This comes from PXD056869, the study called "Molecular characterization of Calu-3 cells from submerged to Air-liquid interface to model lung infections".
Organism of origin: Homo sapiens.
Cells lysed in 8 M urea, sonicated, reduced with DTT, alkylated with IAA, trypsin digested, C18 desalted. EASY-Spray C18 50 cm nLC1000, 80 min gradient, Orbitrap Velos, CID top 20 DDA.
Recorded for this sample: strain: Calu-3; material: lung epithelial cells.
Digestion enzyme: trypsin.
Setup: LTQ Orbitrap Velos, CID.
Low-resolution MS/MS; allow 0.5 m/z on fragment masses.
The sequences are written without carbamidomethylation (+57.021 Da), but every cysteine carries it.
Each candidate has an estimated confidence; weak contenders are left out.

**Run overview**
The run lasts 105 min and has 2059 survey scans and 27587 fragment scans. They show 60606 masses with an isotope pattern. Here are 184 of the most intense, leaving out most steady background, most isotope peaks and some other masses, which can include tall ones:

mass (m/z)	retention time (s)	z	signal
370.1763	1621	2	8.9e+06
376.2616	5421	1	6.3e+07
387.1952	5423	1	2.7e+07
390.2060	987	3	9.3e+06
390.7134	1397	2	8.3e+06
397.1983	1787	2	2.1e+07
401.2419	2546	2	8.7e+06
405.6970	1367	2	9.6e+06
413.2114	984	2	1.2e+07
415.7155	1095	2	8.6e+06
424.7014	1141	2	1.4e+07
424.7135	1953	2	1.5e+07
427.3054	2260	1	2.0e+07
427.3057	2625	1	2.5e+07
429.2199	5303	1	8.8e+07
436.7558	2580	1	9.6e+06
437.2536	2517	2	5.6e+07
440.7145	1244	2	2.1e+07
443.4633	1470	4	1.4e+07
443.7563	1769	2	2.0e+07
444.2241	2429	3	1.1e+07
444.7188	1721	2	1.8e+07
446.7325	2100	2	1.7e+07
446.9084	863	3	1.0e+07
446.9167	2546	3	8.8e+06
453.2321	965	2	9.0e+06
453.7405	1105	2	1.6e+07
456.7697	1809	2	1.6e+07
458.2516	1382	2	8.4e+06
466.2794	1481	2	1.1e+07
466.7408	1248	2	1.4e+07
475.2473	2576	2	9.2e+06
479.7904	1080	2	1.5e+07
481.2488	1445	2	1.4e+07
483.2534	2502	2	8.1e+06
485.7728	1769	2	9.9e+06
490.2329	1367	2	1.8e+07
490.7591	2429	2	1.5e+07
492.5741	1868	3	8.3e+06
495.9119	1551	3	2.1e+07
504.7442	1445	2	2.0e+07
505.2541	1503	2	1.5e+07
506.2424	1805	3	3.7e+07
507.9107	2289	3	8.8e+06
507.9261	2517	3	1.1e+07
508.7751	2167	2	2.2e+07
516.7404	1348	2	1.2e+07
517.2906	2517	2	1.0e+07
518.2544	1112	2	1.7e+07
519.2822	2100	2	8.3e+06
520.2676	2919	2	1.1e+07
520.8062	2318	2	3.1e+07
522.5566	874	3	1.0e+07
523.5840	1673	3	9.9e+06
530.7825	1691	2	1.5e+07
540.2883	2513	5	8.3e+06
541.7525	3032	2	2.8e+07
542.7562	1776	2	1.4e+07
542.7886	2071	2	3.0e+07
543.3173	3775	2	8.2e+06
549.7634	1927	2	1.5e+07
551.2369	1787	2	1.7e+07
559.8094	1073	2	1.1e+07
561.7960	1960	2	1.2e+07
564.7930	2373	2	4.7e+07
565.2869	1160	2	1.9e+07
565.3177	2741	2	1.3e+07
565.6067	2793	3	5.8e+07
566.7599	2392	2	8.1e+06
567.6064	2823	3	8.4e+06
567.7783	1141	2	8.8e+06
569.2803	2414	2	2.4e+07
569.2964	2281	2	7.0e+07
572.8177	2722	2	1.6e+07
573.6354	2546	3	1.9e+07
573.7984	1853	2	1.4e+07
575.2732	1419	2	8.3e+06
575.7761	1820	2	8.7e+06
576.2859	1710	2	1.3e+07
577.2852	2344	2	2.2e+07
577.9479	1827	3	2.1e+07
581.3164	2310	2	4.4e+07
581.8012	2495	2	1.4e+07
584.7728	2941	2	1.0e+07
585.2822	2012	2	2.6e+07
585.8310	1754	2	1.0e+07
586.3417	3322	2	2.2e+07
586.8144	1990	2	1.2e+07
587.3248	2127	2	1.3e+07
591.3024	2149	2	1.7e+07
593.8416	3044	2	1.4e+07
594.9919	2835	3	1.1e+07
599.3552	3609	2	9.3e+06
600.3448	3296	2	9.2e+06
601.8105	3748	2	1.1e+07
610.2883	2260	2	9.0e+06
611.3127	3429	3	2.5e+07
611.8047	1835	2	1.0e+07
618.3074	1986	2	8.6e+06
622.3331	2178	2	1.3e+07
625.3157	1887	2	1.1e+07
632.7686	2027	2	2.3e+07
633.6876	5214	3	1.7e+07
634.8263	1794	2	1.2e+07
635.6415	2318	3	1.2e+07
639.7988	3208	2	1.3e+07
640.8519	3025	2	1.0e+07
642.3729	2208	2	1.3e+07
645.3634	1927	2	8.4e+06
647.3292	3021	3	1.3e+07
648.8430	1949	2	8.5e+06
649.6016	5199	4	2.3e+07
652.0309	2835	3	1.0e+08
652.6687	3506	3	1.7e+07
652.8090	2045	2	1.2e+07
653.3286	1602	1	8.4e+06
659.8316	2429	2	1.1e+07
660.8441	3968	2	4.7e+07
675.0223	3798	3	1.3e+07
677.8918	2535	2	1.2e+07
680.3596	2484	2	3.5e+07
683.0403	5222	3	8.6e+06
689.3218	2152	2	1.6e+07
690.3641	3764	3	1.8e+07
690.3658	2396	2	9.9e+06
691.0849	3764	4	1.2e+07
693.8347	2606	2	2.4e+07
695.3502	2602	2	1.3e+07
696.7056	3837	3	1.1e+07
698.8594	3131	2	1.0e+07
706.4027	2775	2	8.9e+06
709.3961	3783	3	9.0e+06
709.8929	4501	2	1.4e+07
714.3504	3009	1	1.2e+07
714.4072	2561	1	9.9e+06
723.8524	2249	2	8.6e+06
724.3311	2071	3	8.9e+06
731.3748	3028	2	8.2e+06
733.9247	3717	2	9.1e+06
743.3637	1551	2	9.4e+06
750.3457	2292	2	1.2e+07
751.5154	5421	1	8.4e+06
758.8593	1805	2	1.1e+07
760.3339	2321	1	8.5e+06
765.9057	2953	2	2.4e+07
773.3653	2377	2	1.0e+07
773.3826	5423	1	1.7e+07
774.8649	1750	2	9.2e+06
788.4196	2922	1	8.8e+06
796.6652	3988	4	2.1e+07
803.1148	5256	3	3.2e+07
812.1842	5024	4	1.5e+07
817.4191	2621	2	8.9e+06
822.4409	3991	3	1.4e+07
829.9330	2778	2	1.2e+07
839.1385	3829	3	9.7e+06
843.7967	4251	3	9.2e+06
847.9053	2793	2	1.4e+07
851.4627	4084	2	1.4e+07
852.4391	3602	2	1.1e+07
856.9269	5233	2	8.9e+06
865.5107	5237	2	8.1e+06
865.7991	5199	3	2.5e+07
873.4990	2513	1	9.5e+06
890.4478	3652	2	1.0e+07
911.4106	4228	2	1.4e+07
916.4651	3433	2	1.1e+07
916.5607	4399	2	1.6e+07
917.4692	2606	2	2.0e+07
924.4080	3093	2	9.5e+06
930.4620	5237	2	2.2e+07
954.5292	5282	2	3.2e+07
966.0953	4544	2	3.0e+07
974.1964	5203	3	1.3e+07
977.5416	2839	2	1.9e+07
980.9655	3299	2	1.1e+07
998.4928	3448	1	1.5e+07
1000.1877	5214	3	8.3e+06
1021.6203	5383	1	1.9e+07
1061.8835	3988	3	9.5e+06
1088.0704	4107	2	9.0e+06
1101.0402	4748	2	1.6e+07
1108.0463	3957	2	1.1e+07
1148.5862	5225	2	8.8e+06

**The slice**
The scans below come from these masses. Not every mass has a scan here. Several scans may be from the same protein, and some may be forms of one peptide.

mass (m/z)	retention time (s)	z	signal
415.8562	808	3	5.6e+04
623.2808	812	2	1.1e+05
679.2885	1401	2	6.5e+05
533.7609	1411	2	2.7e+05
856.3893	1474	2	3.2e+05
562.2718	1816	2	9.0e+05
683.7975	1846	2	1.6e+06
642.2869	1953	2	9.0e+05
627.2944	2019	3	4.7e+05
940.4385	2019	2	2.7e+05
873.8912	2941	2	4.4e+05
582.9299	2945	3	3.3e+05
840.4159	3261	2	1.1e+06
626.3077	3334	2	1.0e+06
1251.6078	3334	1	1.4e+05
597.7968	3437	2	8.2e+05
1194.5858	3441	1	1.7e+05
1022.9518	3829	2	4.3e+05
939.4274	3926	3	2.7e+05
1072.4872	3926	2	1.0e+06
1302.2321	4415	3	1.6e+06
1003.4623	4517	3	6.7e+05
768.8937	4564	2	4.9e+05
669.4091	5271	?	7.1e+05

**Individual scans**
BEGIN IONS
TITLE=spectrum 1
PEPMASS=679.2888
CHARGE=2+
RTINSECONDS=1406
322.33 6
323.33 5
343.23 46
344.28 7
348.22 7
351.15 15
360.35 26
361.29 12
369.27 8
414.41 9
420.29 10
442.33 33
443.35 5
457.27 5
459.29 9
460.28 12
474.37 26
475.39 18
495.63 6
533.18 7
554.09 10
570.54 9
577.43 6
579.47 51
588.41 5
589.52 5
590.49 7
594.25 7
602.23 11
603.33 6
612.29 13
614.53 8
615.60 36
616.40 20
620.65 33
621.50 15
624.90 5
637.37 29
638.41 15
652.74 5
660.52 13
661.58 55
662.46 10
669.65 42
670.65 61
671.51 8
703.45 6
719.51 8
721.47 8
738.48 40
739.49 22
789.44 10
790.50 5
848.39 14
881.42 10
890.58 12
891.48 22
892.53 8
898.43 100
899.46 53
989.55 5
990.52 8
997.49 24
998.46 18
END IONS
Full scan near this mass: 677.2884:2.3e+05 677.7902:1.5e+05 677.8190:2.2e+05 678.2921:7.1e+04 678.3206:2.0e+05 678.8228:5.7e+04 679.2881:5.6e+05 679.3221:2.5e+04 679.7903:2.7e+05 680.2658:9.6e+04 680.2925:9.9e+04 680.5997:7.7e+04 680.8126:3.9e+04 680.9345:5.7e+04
Fragment ions:
  343.23 b3-H2O
  360.35 y3
  442.33 b4-H2O
  443.35 b4-H2O isotope
  457.27 y4-NH3
  460.28 b4
  474.37 y4
  579.47 y9²⁺
  602.23 b5-H2O
  637.37 y5
  638.41 y5 isotope
  670.65 precursor-H2O²⁺
  703.45 b6-H2O
  738.48 y6
  739.49 y6 isotope
  881.42 y7-NH3
  898.43 y7
  899.46 y7 isotope
  997.49 y8
ID: EACVCTYNGQR
Certainty: firm

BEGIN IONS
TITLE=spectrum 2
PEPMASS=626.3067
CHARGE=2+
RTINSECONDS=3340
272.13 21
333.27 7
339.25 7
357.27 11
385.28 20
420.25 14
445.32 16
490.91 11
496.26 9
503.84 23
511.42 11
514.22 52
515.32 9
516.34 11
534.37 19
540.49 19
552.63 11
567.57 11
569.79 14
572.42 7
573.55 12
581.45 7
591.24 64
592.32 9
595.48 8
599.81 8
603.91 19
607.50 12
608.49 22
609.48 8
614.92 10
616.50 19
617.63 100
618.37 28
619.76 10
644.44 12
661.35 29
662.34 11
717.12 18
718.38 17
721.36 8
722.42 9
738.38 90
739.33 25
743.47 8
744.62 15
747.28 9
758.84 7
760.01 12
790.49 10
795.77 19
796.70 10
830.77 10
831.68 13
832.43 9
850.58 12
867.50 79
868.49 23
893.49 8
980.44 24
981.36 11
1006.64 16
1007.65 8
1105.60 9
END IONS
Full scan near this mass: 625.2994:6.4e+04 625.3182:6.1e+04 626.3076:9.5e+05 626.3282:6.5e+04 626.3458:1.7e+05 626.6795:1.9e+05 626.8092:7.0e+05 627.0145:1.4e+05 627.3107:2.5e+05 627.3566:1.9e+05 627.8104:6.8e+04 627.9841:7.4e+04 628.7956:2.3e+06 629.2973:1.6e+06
Fragment ions:
  272.13 b3
  333.27 y2
  357.27 a4
  385.28 b4
  420.25 y3
  490.91 y8²⁺
  496.26 b5-H2O
  514.22 b5
  515.32 b5 isotope
  516.34 y4-H2O
  534.37 y4
  540.49 y9²⁺
  591.24 y5
  592.32 y5 isotope
  617.63 precursor-H2O²⁺
  661.35 b6
  662.34 b6 isotope
  718.38 b7
  721.36 y6-NH3
  738.38 y6
  739.33 y6 isotope
  832.43 b8
  867.50 y7
  868.49 y7 isotope
  980.44 y8
  981.36 y8 isotope
  1105.60 b10
ID: GDVLEFGNSWK
Certainty: firm

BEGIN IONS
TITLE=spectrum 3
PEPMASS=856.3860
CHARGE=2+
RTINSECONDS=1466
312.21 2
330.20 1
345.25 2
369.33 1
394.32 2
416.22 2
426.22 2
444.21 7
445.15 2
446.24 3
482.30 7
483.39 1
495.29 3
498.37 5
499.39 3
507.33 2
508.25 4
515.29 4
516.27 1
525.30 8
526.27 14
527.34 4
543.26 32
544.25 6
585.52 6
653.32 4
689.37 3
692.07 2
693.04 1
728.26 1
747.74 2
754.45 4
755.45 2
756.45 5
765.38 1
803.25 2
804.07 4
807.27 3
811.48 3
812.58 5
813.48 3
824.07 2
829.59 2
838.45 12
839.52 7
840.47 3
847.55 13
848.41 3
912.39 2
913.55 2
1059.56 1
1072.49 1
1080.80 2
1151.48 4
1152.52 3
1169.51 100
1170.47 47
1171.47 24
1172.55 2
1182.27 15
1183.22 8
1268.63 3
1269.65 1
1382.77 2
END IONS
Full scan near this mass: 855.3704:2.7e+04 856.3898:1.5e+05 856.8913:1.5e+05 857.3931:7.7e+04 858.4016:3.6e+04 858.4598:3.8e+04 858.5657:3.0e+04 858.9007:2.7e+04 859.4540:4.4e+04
Fragment ions:
  312.21 b3-H2O
  330.20 b3
  416.22 a4
  426.22 b4-H2O
  444.21 b4
  445.15 b4 isotope
  495.29 y4
  515.29 a5
  525.30 b5-H2O
  526.27 b5-NH3
  527.34 b5-NH3 isotope
  543.26 b5
  544.25 b5 isotope
  653.32 y6
  754.45 y7
  755.45 y7 isotope
  756.45 y14²⁺
  838.45 y8-NH3
  847.55 precursor-H2O²⁺
  912.39 y9
  1151.48 y11-H2O
  1169.51 y11
  1170.47 y11 isotope
  1268.63 y12
  1269.65 y12 isotope
ID: VTENVPCGTTGTTCSK
Certainty: firm

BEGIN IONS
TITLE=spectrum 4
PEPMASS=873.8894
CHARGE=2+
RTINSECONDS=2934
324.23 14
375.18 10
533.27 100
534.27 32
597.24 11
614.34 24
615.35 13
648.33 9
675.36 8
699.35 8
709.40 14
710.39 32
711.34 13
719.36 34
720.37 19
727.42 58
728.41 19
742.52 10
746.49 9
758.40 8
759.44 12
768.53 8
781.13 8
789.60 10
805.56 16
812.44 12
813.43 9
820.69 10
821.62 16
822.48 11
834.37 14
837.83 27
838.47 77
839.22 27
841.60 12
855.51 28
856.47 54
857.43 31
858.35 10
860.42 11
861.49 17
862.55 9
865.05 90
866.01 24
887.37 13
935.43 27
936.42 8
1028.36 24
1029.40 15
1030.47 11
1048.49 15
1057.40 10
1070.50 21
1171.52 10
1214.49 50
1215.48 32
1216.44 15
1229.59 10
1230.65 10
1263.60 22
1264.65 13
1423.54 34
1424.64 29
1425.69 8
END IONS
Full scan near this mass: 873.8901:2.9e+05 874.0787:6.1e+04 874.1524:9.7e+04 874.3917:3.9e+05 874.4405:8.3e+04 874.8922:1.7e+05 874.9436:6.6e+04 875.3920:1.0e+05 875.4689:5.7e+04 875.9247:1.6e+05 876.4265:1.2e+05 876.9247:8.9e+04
Fragment ions:
  324.23 b2
  533.27 y5
  534.27 y5 isotope
  648.33 y6
  699.35 b5
  719.36 y7
  720.37 y7 isotope
  805.56 y14²⁺
  812.44 b6
  834.37 y8
  865.05 precursor-H2O²⁺
  935.43 y9
  936.42 y9 isotope
  1028.36 b8
  1029.40 b8 isotope
  1048.49 y10
  1214.49 b10
  1215.48 b10 isotope
  1263.60 y12
  1264.65 y12 isotope
  1423.54 y13
  1424.64 y13 isotope
ID: HWCSQLTDADGPFGR
Certainty: firm

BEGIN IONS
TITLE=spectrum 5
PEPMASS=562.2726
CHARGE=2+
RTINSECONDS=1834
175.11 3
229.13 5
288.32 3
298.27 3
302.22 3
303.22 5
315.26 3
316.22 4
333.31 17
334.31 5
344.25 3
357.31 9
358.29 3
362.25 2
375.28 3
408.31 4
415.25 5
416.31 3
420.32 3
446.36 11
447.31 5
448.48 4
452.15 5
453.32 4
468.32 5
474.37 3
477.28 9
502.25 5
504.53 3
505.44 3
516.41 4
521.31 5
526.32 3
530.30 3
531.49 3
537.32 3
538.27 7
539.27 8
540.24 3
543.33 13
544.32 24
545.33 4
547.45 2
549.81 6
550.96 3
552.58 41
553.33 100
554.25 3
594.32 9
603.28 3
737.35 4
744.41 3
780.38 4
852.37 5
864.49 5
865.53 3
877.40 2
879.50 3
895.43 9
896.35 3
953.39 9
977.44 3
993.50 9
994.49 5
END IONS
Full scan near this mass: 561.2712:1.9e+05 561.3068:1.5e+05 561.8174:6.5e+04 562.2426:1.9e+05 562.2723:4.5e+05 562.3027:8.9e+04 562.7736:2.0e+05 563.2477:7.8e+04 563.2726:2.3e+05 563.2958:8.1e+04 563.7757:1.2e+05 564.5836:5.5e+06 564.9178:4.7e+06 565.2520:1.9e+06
Fragment ions:
  420.32 y3
  446.36 a5
  474.37 b5
  477.28 y8²⁺
  521.31 y4
  553.33 precursor-H2O²⁺
  603.28 b6
  737.35 y6
  852.37 y7
  864.49 b8
  865.53 b8 isotope
  953.39 y8
  977.44 b9
ID: GLTDSETCLK
Certainty: firm

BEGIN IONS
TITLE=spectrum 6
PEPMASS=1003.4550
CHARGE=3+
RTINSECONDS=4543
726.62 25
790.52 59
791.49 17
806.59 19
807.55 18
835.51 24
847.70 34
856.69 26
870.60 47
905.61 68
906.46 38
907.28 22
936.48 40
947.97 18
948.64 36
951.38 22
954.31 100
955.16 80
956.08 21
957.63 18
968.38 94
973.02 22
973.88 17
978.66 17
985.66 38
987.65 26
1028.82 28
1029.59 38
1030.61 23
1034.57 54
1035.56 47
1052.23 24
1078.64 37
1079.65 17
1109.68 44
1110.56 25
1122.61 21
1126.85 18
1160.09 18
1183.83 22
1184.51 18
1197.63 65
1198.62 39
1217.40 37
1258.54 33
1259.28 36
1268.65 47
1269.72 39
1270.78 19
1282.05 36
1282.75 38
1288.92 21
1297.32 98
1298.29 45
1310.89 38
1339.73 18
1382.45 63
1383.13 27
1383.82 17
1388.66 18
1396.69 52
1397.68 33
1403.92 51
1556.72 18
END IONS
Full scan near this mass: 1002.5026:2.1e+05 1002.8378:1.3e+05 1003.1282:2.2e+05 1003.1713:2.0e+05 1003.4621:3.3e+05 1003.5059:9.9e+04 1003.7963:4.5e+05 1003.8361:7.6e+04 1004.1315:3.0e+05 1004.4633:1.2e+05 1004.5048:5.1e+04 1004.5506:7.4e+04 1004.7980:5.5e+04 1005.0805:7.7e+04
Fragment ions:
  790.52 y6
  791.49 y6 isotope
  835.51 b14²⁺
  847.70 y14²⁺
  905.61 y7
  1034.57 y8
  1078.64 y18²⁺
  1160.09 y19²⁺
  1183.83 b20²⁺
  1197.63 y9
  1198.62 y9 isotope
  1217.40 y20²⁺
  1268.65 y10
  1269.72 y10 isotope
  1297.32 b22²⁺
  1339.73 y11
  1382.45 y23²⁺
  1396.69 y12
  1397.68 y12 isotope
  1556.72 y13
ID: FPGLCN(deam)YVFSEHCGAAYEDFNIQLR
Certainty: fair
Competing matches: FPGLCNYVFSEHCGAAYEDFN(deam)IQLR (speculative)
Positional isomers that this scan does not fully resolve.

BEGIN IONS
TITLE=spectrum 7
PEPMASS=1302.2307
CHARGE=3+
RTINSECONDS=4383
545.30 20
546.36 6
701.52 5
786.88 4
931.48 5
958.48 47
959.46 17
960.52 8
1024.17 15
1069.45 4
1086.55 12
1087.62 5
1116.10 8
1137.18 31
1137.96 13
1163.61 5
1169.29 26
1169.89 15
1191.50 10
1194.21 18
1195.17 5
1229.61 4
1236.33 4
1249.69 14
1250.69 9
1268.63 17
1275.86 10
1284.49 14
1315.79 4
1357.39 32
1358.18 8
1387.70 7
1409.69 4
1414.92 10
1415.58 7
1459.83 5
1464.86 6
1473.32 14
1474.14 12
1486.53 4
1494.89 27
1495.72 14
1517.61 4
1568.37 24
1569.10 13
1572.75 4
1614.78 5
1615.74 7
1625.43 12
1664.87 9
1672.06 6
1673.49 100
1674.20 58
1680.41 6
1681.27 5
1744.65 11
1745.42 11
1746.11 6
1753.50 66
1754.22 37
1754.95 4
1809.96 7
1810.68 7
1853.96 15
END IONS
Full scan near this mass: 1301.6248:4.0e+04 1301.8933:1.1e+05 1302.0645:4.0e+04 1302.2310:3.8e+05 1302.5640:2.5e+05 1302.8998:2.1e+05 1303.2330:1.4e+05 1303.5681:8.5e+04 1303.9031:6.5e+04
Fragment ions:
  545.30 y4
  546.36 y4 isotope
  701.52 y6
  786.88 y12²⁺
  931.48 y14²⁺
  958.48 y8
  959.46 y8 isotope
  1024.17 y16²⁺
  1069.45 y9-NH3
  1086.55 y9
  1087.62 y9 isotope
  1137.18 y18²⁺
  1169.89 y27³⁺
  1191.50 b10
  1236.33 y29³⁺
  1249.69 y10
  1250.69 y10 isotope
  1268.63 y30³⁺
  1275.86 y20²⁺
  1357.39 y21²⁺
  1414.92 y22²⁺
  1494.89 y23²⁺
  1517.61 b12
  1569.10 y24²⁺
  1572.75 y12
  1614.78 b13-H2O
  1615.74 b13-NH3
  1625.43 y25²⁺
  1664.87 y26-H2O²⁺
  1673.49 y26²⁺
  1744.65 y27-H2O²⁺
  1753.50 y27²⁺
  1853.96 y29²⁺
ID: TPSICPLFCDYYN(deam)PEGQCEWHYQPCGVPCLR
Certainty: tentative
Competing matches: TPSICPLFCDYYNPEGQCEWHYQPCGVPCLR picked at isotope +1 (speculative); TPSICPLFCDYYNPEGQ(deam)CEWHYQPCGVPCLR (speculative)

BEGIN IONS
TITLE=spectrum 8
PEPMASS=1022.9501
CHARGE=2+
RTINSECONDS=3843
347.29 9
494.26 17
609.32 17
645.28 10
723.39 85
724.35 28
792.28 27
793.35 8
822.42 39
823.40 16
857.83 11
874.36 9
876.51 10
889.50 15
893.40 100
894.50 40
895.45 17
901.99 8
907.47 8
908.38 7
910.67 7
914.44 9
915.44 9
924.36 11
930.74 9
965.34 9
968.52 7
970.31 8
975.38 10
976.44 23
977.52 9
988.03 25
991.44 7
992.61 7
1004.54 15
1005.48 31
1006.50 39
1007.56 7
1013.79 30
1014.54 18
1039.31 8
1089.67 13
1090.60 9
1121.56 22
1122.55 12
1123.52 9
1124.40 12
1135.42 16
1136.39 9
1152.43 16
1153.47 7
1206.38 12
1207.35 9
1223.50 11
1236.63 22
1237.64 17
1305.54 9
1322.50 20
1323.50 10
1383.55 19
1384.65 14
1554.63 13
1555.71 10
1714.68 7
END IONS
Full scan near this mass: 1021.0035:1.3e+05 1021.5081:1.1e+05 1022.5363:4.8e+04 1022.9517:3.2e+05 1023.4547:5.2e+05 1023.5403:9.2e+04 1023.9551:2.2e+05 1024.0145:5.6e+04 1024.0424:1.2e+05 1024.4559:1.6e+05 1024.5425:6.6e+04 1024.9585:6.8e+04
Fragment ions:
  347.29 y3
  494.26 y4
  609.32 y5
  645.28 b6-NH3
  723.39 y6
  724.35 y6 isotope
  792.28 b7-NH3
  793.35 b7-NH3 isotope
  822.42 y7
  823.40 y7 isotope
  857.83 y15²⁺
  893.40 y8
  894.50 y8 isotope
  907.47 b8-NH3
  914.44 y16²⁺
  924.36 b8
  1006.50 y9
  1007.56 y9 isotope
  1013.79 precursor-H2O²⁺
  1039.31 b9
  1121.56 y10
  1122.55 y10 isotope
  1124.40 a10
  1135.42 b10-NH3
  1136.39 b10-NH3 isotope
  1152.43 b10
  1153.47 b10 isotope
  1206.38 b11-NH3
  1207.35 b11-NH3 isotope
  1223.50 b11
  1236.63 y11
  1237.64 y11 isotope
  1305.54 b12-NH3
  1322.50 b12
  1323.50 b12 isotope
  1383.55 y12
  1384.65 y12 isotope
  1554.63 y14
  1555.71 y14 isotope
  1714.68 y15
ID: CGLCGNFDDIAVNDFATR
Certainty: firm

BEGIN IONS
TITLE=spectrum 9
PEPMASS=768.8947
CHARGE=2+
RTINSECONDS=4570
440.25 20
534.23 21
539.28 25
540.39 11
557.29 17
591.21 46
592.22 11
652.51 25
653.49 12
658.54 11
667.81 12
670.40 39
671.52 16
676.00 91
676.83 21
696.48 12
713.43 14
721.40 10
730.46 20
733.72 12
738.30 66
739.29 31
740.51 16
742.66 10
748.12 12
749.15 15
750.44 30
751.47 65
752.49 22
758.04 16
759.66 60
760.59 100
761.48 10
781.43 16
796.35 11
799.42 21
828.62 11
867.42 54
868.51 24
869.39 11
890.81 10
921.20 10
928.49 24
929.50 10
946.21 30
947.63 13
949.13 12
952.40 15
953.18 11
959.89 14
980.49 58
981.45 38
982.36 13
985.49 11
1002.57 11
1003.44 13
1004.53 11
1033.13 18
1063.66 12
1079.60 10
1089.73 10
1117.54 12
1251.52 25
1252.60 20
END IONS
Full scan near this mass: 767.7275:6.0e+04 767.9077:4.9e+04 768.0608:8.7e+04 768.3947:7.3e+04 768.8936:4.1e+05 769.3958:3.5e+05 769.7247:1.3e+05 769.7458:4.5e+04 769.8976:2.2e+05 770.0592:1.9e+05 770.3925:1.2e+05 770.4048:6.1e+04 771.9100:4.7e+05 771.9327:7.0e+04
Compared with scan 2, this peptide measures about 285.18 Da heavier. Recurring here: that scan's y4, y5, y6, y7 and y8. Moved by the same mass: scan 2's b3 to 557.29 (b6 here), b4 to 670.40 (b7 here), b5 to 799.42 (b8 here), b7 to 1003.44 (b10 here), b8 to 1117.54 (b11 here).
Fragment ions:
  440.25 b5-H2O
  534.23 y4
  539.28 b6-H2O
  557.29 b6
  591.21 y5
  592.22 y5 isotope
  670.40 b7
  671.52 b7 isotope
  676.00 y12²⁺
  738.30 y6
  739.29 y6 isotope
  759.66 precursor-H2O²⁺
  781.43 b8-H2O
  799.42 b8
  867.42 y7
  868.51 y7 isotope
  928.49 b9-H2O
  929.50 b9-H2O isotope
  980.49 y8
  981.45 y8 isotope
  985.49 b10-H2O
  1003.44 b10
  1079.60 y9
  1117.54 b11
  1251.52 y11
  1252.60 y11 isotope
ID: SVVGDVLEFGNSWK
Certainty: firm

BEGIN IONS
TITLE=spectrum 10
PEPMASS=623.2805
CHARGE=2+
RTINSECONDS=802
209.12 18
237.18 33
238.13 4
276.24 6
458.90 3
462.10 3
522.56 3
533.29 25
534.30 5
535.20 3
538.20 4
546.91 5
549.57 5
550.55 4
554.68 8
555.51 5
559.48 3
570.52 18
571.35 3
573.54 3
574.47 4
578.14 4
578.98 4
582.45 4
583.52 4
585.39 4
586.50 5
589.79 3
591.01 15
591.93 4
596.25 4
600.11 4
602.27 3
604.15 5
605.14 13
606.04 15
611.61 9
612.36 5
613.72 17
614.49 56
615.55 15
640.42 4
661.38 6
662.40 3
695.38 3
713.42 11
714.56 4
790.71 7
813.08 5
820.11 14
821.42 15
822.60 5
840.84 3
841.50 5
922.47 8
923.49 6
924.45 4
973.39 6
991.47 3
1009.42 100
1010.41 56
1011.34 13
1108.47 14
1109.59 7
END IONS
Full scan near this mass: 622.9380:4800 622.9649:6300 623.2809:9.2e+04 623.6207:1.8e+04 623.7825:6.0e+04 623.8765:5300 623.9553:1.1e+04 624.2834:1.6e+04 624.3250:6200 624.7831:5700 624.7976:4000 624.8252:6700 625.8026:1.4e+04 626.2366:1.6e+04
Fragment ions:
  209.12 a2
  237.18 b2
  533.29 y4
  534.30 y4 isotope
  585.39 b5
  614.49 precursor-H2O²⁺
  661.38 y5
  662.40 y5 isotope
  695.38 b6-H2O
  713.42 b6
  714.56 b6 isotope
  821.42 y6
  822.60 y6 isotope
  922.47 y7
  991.47 y8-H2O
  1009.42 y8
  1010.41 y8 isotope
  1108.47 y9
  1109.59 y9 isotope
ID: HVSTCQPTCR
Certainty: firm

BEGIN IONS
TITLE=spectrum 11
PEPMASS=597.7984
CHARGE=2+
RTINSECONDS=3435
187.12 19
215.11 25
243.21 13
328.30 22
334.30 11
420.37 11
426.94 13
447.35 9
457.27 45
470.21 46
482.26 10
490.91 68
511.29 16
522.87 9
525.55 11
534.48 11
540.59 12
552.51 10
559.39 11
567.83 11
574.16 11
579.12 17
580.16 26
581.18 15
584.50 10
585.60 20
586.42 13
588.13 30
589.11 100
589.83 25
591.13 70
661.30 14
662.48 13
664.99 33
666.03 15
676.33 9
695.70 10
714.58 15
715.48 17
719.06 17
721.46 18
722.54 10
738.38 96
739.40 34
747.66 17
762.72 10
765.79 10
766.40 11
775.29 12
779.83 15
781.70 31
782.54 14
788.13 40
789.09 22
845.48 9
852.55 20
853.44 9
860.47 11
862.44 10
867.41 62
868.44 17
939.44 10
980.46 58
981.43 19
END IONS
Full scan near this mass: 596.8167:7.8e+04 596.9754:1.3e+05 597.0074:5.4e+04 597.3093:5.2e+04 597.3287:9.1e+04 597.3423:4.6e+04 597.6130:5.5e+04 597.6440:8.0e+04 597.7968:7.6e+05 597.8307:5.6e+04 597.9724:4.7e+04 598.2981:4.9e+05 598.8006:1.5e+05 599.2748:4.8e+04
Compared with scan 2, the neutral mass is about 57.02 Da lighter. Shared peaks include that scan's y3, y5, y6, y7, y8 and y8²⁺. Shifted by that mass: that scan's b3 to 215.11 (b2 here), b4 to 328.30 (b3 here), b5 to 457.27 (b4 here), b7 to 661.30 (b6 here), b8 to 775.29 (b7 here).
Fragment ions:
  187.12 a2
  215.11 b2
  328.30 b3
  420.37 y3
  457.27 b4
  490.91 y8²⁺
  589.11 precursor-H2O²⁺
  591.13 y5
  661.30 b6
  738.38 y6
  739.40 y6 isotope
  775.29 b7
  862.44 b8
  867.41 y7
  868.44 y7 isotope
  980.46 y8
  981.43 y8 isotope
ID: DVLEFGNSWK
Certainty: firm

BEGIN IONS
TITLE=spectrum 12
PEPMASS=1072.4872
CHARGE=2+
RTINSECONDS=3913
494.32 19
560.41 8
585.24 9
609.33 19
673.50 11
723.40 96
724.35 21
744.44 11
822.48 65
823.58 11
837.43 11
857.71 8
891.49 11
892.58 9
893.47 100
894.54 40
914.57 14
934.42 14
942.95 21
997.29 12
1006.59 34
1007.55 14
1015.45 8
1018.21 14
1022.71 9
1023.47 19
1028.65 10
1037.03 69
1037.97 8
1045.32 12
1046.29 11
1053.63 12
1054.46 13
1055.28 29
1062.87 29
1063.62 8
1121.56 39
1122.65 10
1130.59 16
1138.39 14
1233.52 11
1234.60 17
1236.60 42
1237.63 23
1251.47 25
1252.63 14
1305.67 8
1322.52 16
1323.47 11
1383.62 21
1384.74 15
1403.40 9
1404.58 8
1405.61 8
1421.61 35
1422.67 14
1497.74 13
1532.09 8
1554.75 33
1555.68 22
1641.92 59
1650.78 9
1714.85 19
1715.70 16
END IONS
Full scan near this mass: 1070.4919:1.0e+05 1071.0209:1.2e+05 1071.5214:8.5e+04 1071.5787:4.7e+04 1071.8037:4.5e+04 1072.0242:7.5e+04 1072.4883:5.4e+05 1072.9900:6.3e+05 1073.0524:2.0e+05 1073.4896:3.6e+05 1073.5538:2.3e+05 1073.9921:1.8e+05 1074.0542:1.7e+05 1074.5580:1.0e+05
Compared with scan 8, the neutral mass is about 99.07 Da heavier. Shared peaks include scan 8's y8, y9, y10, y11, y12, y14, y15 and y16²⁺. Shifted by that mass: scan 8's b8 to 1023.47 (b9 here), b9 to 1138.39 (b10 here), b10 to 1251.47 (b11 here), b11 to 1322.52 (b12 here), b12 to 1421.61 (b13 here).
Fragment ions:
  494.32 y4
  609.33 y5
  723.40 y6
  724.35 y6 isotope
  822.48 y7
  823.58 y7 isotope
  893.47 y8
  894.54 y8 isotope
  914.57 y16²⁺
  942.95 y17²⁺
  1006.59 y9
  1007.55 y9 isotope
  1023.47 b9
  1063.62 precursor-H2O²⁺
  1121.56 y10
  1122.65 y10 isotope
  1138.39 b10
  1233.52 b11-H2O
  1234.60 b11-NH3
  1236.60 y11
  1237.63 y11 isotope
  1251.47 b11
  1252.63 b11 isotope
  1322.52 b12
  1323.47 b12 isotope
  1383.62 y12
  1384.74 y12 isotope
  1421.61 b13
  1422.67 b13 isotope
  1497.74 y13
  1554.75 y14
  1555.68 y14 isotope
  1650.78 b15
  1714.85 y15
  1715.70 y15 isotope
ID: VCGLCGNFDDIAVNDFATR
Certainty: firm

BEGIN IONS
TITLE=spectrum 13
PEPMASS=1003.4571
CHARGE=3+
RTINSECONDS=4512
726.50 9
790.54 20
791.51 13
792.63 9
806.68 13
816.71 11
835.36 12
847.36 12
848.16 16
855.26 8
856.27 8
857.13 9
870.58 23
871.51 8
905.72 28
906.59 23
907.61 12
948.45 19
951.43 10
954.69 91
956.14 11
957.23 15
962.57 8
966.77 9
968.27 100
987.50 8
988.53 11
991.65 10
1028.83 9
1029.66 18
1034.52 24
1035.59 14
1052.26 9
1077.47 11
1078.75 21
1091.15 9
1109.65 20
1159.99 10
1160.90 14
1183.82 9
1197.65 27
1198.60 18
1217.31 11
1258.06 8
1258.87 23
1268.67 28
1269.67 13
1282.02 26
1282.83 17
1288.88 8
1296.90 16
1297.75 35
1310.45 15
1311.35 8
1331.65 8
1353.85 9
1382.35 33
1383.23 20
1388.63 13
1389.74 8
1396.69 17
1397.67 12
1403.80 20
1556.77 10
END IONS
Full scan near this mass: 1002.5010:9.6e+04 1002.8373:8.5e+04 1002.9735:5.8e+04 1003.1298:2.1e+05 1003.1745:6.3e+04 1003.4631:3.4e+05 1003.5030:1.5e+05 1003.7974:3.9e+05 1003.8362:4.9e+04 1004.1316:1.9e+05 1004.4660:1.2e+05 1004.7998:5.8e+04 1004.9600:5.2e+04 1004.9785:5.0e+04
Fragment ions:
  726.50 b12²⁺
  848.16 y14²⁺
  870.58 b15²⁺
  951.43 b8
  954.69 y24³⁺
  956.14 y16²⁺
  987.50 b17²⁺
  1029.66 y17²⁺
  1052.26 b18²⁺
  1109.65 b19²⁺
  1160.90 y19²⁺
  1297.75 y21²⁺
  1382.35 y23²⁺
ID: FPGLCNYVFSEHCGAAYEDFN(deam)IQLR
Certainty: tentative
Competing matches: FPGLCNYVFSEHCGAAYEDFNIQ(deam)LR (speculative); FPGLCN(deam)YVFSEHCGAAYEDFNIQLR (speculative)
Positional isomers that this scan does not fully resolve.

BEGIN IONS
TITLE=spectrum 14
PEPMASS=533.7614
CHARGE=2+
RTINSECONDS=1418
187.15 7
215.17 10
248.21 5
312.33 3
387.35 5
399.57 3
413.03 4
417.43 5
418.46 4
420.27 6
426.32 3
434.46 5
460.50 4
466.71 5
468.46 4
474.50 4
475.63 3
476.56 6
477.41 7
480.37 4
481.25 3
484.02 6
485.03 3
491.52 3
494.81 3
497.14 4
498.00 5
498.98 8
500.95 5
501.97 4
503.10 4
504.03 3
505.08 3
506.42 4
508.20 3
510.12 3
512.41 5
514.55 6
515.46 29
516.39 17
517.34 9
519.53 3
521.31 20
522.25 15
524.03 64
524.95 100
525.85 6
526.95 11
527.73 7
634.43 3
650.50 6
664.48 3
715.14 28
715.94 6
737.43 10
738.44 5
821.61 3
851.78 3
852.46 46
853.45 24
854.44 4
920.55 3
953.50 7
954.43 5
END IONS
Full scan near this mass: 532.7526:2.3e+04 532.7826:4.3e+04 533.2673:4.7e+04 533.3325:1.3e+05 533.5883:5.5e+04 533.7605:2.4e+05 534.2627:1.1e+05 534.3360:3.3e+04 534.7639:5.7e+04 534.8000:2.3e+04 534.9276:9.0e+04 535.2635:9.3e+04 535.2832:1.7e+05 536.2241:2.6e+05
Relative to scan 5, the neutral mass is about 57.02 Da lighter. Recurring here: that scan's y3, y4, y6, y7 and y8. Moved by the same mass: scan 5's b9 to 920.55 (b8 here).
Fragment ions:
  187.15 a2
  215.17 b2
  420.27 y3
  521.31 y4
  524.95 precursor-H2O²⁺
  737.43 y6
  738.44 y6 isotope
  852.46 y7
  853.45 y7 isotope
  920.55 b8
  953.50 y8
  954.43 y8 isotope
ID: LTDSETCLK
Certainty: firm

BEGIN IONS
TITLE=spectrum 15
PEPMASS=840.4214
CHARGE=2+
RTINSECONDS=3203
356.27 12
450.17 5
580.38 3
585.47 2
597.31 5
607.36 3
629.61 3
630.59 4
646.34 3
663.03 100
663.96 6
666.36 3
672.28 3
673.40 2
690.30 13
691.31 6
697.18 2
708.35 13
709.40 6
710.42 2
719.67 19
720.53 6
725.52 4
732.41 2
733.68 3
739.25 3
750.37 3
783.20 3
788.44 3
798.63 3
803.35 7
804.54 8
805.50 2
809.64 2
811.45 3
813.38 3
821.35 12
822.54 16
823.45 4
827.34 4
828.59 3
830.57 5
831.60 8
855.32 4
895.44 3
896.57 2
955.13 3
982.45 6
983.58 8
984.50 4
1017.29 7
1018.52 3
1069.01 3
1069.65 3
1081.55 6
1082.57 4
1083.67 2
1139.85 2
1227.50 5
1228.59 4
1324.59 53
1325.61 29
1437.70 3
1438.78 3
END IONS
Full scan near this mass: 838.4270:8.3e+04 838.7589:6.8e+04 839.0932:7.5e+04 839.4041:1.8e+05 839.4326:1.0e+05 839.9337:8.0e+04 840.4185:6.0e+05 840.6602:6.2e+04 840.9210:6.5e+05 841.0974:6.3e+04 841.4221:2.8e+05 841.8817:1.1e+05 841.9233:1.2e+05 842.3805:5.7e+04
Fragment ions:
  356.27 b3
  580.38 y4
  646.34 b6-NH3
  663.03 y10²⁺
  719.67 y11²⁺
  831.60 precursor-H2O²⁺
  1017.29 y7
  1227.50 y9
  1228.59 y9 isotope
  1324.59 y10
  1325.61 y10 isotope
  1437.70 y11
  1438.78 y11 isotope
ID: NQLPPICYNYEIR
Certainty: firm

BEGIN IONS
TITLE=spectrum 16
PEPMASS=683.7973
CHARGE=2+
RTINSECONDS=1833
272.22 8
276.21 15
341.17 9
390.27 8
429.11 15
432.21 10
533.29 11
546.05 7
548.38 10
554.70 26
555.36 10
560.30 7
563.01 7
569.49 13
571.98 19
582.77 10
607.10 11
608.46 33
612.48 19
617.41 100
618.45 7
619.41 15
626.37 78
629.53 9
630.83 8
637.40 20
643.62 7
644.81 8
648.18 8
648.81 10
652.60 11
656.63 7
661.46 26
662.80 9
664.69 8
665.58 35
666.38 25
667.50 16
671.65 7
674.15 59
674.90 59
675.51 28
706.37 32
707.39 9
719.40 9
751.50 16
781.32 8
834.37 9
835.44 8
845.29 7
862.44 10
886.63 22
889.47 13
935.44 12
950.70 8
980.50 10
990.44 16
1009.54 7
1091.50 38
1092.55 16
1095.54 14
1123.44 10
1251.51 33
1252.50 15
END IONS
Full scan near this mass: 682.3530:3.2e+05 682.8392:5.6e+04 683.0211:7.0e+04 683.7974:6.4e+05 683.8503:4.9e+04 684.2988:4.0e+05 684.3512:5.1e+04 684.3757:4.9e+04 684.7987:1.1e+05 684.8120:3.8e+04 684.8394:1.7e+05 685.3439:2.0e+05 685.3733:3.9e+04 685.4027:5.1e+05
Fragment ions:
  272.22 b3
  276.21 y2
  432.21 b4
  533.29 b5
  548.38 y9²⁺
  617.41 y11-H2O²⁺ or b11-H2O²⁺
  626.37 y11²⁺ or b11²⁺
  661.46 b6
  674.90 precursor-H2O²⁺
  706.37 y6
  707.39 y6 isotope
  834.37 y7
  889.47 b8
  935.44 y8
  990.44 b9
  1091.50 b10
  1092.55 b10 isotope
  1095.54 y9
  1251.51 y11 or b11
ID: DGVCTKPMTTCP
Certainty: firm

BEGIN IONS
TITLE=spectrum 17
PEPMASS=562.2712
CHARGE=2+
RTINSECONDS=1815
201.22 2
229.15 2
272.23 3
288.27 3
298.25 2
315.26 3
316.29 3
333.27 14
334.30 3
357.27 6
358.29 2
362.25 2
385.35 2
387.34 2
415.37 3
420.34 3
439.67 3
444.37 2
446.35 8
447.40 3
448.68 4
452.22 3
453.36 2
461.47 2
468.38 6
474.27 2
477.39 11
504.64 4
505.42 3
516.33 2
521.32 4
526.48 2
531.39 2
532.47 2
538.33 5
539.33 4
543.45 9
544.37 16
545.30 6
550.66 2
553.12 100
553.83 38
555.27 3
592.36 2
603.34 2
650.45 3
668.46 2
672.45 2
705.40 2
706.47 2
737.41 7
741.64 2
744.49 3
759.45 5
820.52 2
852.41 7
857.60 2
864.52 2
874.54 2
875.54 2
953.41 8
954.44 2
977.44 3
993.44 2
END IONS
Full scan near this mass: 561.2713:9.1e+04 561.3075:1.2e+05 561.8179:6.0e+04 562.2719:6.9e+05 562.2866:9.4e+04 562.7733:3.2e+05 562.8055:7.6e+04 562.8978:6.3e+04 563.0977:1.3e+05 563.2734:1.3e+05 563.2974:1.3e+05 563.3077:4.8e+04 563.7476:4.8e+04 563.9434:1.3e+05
Same precursor as scan 5 and at about the same time. Shared peaks include scan 5's b6, b9, y3, y4, y6, y7, y8 and y8²⁺.
Fragment ions:
  272.23 b3
  420.34 y3
  446.35 a5
  474.27 b5
  477.39 y8²⁺
  521.32 y4
  553.12 precursor-H2O²⁺
  603.34 b6
  650.45 y5
  737.41 y6
  852.41 y7
  953.41 y8
  954.44 y8 isotope
  977.44 b9
ID: GLTDSETCLK
Certainty: firm

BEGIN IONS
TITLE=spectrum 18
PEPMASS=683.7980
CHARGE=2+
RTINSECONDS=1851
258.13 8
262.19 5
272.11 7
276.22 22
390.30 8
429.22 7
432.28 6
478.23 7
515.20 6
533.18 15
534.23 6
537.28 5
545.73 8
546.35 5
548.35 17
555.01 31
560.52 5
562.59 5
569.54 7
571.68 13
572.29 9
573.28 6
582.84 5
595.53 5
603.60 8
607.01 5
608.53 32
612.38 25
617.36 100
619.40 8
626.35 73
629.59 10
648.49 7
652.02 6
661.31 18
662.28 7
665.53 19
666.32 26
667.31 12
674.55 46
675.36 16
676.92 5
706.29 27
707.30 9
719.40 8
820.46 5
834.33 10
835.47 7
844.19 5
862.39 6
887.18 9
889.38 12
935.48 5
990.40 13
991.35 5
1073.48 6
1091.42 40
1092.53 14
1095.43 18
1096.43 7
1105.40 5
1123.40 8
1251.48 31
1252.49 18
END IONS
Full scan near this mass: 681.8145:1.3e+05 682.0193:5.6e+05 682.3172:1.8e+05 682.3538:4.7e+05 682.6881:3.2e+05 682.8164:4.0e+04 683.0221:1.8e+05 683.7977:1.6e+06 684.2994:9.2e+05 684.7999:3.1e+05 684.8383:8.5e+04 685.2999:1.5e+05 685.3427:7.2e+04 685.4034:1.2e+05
The same precursor as scan 16 and at about the same time. Recurring here: that scan's b9, b10, y2, y6, y7, y8, y9 and y9²⁺.
Fragment ions:
  258.13 y2-H2O
  272.11 b3
  276.22 y2
  478.23 y4
  515.20 b5-H2O
  533.18 b5
  534.23 b5 isotope
  548.35 y9²⁺
  617.36 y11-H2O²⁺ or b11-H2O²⁺
  626.35 y11²⁺ or b11²⁺
  661.31 b6
  662.28 b6 isotope
  674.55 precursor-H2O²⁺
  706.29 y6
  707.30 y6 isotope
  834.33 y7
  889.38 b8
  935.48 y8
  990.40 b9
  991.35 b9 isotope
  1073.48 b10-H2O
  1091.42 b10
  1092.53 b10 isotope
  1095.43 y9
  1096.43 y9 isotope
  1251.48 y11
  1252.49 y11 isotope
ID: DGVCTKPMTTCP
Certainty: firm

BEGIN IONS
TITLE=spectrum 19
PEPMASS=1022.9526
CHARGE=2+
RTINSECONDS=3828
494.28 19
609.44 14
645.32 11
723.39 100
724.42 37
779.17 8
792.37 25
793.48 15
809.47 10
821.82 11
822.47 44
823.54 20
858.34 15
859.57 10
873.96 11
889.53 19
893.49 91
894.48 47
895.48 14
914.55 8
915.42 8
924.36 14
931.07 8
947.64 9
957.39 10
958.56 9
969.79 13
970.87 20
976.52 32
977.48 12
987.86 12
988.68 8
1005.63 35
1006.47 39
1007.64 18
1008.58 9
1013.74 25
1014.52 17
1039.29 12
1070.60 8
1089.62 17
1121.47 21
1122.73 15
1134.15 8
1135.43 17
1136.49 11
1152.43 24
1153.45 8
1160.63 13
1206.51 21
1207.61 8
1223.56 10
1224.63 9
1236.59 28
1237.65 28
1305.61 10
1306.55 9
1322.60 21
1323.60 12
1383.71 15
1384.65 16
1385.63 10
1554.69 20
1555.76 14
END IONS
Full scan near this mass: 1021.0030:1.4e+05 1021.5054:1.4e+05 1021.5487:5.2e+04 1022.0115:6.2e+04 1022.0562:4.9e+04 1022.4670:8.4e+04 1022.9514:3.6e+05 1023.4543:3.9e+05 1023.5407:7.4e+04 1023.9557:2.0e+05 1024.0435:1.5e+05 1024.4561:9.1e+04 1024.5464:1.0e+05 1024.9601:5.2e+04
The same precursor as scan 8 and at about the same time. The peaks in common include that scan's y7, y8, y9, y10, y11, y12, y14 and y16²⁺.
Fragment ions:
  494.28 y4
  609.44 y5
  723.39 y6
  724.42 y6 isotope
  792.37 b7-NH3
  793.48 b7-NH3 isotope
  822.47 y7
  823.54 y7 isotope
  893.49 y8
  894.48 y8 isotope
  914.55 y16²⁺
  924.36 b8
  1006.47 y9
  1007.64 y9 isotope
  1039.29 b9
  1121.47 y10
  1135.43 b10-NH3
  1136.49 b10-NH3 isotope
  1152.43 b10
  1153.45 b10 isotope
  1206.51 b11-NH3
  1207.61 b11-NH3 isotope
  1223.56 b11
  1224.63 b11 isotope
  1236.59 y11
  1305.61 b12-NH3
  1306.55 b12-NH3 isotope
  1322.60 b12
  1323.60 b12 isotope
  1383.71 y12
  1384.65 y12 isotope
  1554.69 y14
  1555.76 y14 isotope
ID: CGLCGNFDDIAVNDFATR
Certainty: firm

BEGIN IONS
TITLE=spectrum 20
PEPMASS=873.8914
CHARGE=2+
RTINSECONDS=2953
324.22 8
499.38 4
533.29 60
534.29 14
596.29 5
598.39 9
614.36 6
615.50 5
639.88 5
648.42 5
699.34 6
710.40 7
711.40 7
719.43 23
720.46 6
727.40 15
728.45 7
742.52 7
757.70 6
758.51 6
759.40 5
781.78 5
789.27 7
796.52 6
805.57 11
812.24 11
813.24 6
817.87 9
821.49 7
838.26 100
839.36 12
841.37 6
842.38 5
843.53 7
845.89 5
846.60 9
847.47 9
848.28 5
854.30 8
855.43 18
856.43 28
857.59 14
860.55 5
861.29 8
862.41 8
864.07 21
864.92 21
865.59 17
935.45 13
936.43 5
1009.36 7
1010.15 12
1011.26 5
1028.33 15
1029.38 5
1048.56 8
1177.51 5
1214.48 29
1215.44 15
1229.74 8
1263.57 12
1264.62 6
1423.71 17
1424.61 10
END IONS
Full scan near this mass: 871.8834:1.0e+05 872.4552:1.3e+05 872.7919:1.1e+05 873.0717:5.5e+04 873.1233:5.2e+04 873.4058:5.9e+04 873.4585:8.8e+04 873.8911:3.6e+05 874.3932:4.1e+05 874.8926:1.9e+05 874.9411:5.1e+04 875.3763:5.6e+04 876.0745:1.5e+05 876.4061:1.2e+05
Same precursor as scan 4 and at about the same time. Shared peaks include that scan's y5, y6, y7, y9, y10, y12, y13 and y14²⁺.
Fragment ions:
  324.22 b2
  533.29 y5
  534.29 y5 isotope
  648.42 y6
  699.34 b5
  719.43 y7
  720.46 y7 isotope
  805.57 y14²⁺
  812.24 b6
  813.24 b6 isotope
  935.45 y9
  936.43 y9 isotope
  1028.33 b8
  1029.38 b8 isotope
  1048.56 y10
  1214.48 b10
  1215.44 b10 isotope
  1263.57 y12
  1264.62 y12 isotope
  1423.71 y13
  1424.61 y13 isotope
ID: HWCSQLTDADGPFGR
Certainty: firm

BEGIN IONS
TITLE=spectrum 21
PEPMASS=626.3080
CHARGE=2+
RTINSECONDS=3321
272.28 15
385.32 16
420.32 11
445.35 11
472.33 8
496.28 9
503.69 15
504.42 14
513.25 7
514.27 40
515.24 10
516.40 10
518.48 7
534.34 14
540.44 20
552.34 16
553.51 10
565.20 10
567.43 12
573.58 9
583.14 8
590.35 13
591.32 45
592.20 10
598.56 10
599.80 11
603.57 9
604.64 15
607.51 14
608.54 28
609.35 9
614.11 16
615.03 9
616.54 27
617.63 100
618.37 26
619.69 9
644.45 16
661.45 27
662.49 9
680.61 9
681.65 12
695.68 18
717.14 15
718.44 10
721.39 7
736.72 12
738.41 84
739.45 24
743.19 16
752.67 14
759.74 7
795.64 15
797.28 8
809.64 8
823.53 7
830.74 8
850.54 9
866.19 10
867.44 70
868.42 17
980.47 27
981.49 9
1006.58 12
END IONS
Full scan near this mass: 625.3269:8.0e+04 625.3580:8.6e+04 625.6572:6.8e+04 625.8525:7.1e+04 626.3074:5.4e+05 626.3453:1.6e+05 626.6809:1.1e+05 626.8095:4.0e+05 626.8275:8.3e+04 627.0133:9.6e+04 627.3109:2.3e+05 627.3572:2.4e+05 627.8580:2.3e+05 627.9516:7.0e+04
Same precursor as scan 2 and at about the same time. Shared peaks include scan 2's b7, y3, y4, y5, y6, y7, y8 and y9²⁺.
Fragment ions:
  272.28 b3
  385.32 b4
  420.32 y3
  496.28 b5-H2O
  514.27 b5
  515.24 b5 isotope
  534.34 y4
  540.44 y9²⁺
  591.32 y5
  592.20 y5 isotope
  617.63 precursor-H2O²⁺
  661.45 b6
  662.49 b6 isotope
  718.44 b7
  721.39 y6-NH3
  738.41 y6
  739.45 y6 isotope
  867.44 y7
  868.42 y7 isotope
  980.47 y8
  981.49 y8 isotope
ID: GDVLEFGNSWK
Certainty: firm

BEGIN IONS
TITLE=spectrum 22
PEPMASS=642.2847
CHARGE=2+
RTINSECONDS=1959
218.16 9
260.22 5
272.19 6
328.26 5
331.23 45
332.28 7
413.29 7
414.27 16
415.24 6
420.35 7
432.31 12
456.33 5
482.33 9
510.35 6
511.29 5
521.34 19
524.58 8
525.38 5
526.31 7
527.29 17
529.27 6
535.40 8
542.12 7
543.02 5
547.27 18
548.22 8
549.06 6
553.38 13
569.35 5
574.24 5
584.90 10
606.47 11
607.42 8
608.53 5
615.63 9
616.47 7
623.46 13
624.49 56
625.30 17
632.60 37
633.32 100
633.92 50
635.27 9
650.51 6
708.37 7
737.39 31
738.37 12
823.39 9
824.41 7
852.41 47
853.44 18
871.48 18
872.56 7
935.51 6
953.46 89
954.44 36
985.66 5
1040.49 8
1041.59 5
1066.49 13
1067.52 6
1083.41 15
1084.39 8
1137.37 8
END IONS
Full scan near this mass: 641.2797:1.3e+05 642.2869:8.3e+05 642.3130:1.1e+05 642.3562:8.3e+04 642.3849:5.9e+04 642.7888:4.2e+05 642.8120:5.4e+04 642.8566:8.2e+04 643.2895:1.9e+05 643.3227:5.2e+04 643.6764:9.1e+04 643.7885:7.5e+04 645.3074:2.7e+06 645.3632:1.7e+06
Relative to scan 5, the neutral mass is about 160.02 Da heavier. Recurring here: that scan's y3, y4, y6, y7 and y8. Shifted by that mass: scan 5's b9 to 1137.37 (b10 here).
Fragment ions:
  218.16 b2
  260.22 y2
  331.23 b3
  414.27 b4-H2O
  420.35 y3
  432.31 b4
  521.34 y4
  529.27 b5-H2O
  547.27 b5
  548.22 b5 isotope
  553.38 y10-H2O²⁺
  633.32 precursor-H2O²⁺
  737.39 y6
  738.37 y6 isotope
  852.41 y7
  853.44 y7 isotope
  935.51 y8-H2O
  953.46 y8
  954.44 y8 isotope
  1066.49 y9
  1067.52 y9 isotope
  1137.37 b10
ID: CGLTDSETCLK
Certainty: firm

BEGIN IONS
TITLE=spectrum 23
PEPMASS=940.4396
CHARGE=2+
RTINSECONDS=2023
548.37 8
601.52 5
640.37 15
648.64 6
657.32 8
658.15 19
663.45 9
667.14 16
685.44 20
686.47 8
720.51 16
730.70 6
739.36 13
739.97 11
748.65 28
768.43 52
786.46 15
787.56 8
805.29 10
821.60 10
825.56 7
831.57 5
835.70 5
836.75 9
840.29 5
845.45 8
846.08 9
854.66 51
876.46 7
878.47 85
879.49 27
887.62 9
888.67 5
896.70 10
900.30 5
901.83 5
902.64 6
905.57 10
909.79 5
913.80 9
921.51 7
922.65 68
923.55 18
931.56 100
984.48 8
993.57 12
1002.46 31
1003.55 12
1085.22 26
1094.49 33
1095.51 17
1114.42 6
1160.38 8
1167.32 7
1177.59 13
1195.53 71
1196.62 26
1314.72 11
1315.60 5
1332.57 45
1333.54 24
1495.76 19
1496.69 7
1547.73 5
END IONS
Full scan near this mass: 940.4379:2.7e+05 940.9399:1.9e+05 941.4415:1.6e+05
Fragment ions:
  548.37 b5
  657.32 a6
  663.45 y6
  667.14 y13²⁺ or b6-H2O
  685.44 b6
  686.47 b6 isotope
  720.51 y7
  748.65 y14²⁺
  768.43 b7-H2O
  786.46 b7
  787.56 b7 isotope
  805.29 y15²⁺
  821.60 y8
  845.45 y16-H2O²⁺
  854.66 y16²⁺
  878.47 y9
  879.49 y9 isotope
  887.62 b8
  888.67 b8 isotope
  931.56 precursor-H2O²⁺
  984.48 b9-H2O
  993.57 y10
  1002.46 b9
  1003.55 b9 isotope
  1094.49 y11
  1095.51 y11 isotope
  1160.38 b11
  1177.59 y12-H2O
  1195.53 y12
  1196.62 y12 isotope
  1314.72 y13-H2O
  1332.57 y13
  1333.54 y13 isotope
  1495.76 y14
  1496.69 y14 isotope
  1547.73 b15
ID: GDVIYHTTDGTGGCISAR
Certainty: firm

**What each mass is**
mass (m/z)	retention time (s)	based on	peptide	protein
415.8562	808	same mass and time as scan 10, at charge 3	HVSTCQPTCR	MUC5AC
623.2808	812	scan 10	HVSTCQPTCR	MUC5AC
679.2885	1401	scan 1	EACVCTYNGQR	MUC5AC
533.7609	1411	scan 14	LTDSETCLK	MUC5AC
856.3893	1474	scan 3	VTENVPCGTTGTTCSK	MUC5AC
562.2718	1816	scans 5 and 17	GLTDSETCLK	MUC5AC
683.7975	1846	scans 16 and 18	DGVCTKPMTTCP	MUC5AC
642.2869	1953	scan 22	CGLTDSETCLK	MUC5AC
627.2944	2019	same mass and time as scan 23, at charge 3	GDVIYHTTDGTGGCISAR	MUC5AC
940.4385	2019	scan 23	GDVIYHTTDGTGGCISAR	MUC5AC
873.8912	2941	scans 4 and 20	HWCSQLTDADGPFGR	MUC5AC
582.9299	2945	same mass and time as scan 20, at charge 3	HWCSQLTDADGPFGR	MUC5AC
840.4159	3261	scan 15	NQLPPICYNYEIR	MUC5AC
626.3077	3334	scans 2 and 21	GDVLEFGNSWK	MUC5AC
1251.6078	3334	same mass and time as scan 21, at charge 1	GDVLEFGNSWK	MUC5AC
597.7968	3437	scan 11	DVLEFGNSWK	MUC5AC
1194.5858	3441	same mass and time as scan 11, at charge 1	DVLEFGNSWK	MUC5AC
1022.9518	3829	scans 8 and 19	CGLCGNFDDIAVNDFATR	MUC5AC
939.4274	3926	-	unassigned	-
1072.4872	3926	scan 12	VCGLCGNFDDIAVNDFATR	MUC5AC
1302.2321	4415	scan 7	TPSICPLFCDYYN(deam)PEGQCEWHYQPCGVPCLR (modification uncertain)	MUC5AC
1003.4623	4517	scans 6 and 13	FPGLCN(deam)YVFSEHCGAAYEDFNIQLR (uncertain)	MUC5AC, if the peptide is right
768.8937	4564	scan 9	SVVGDVLEFGNSWK	MUC5AC
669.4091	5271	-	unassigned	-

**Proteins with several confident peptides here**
- Scans 1, 2, 3, 4, 5, 7, 8, 9, 10, 11, 12, 14, 15, 16, 17, 18, 19, 20, 21, 22 and 23: 16 peptides of Mucin-5AC (MUC5AC, P98088). These scans cover residues 478-488, 629-643, 694-705, 713-722, 947-962, 1032-1050, 1053-1066, 1157-1187, 1273-1283, 1287-1304 and 1655-1667 of its 5654 residues. Scans 6 and 13 may belong here too.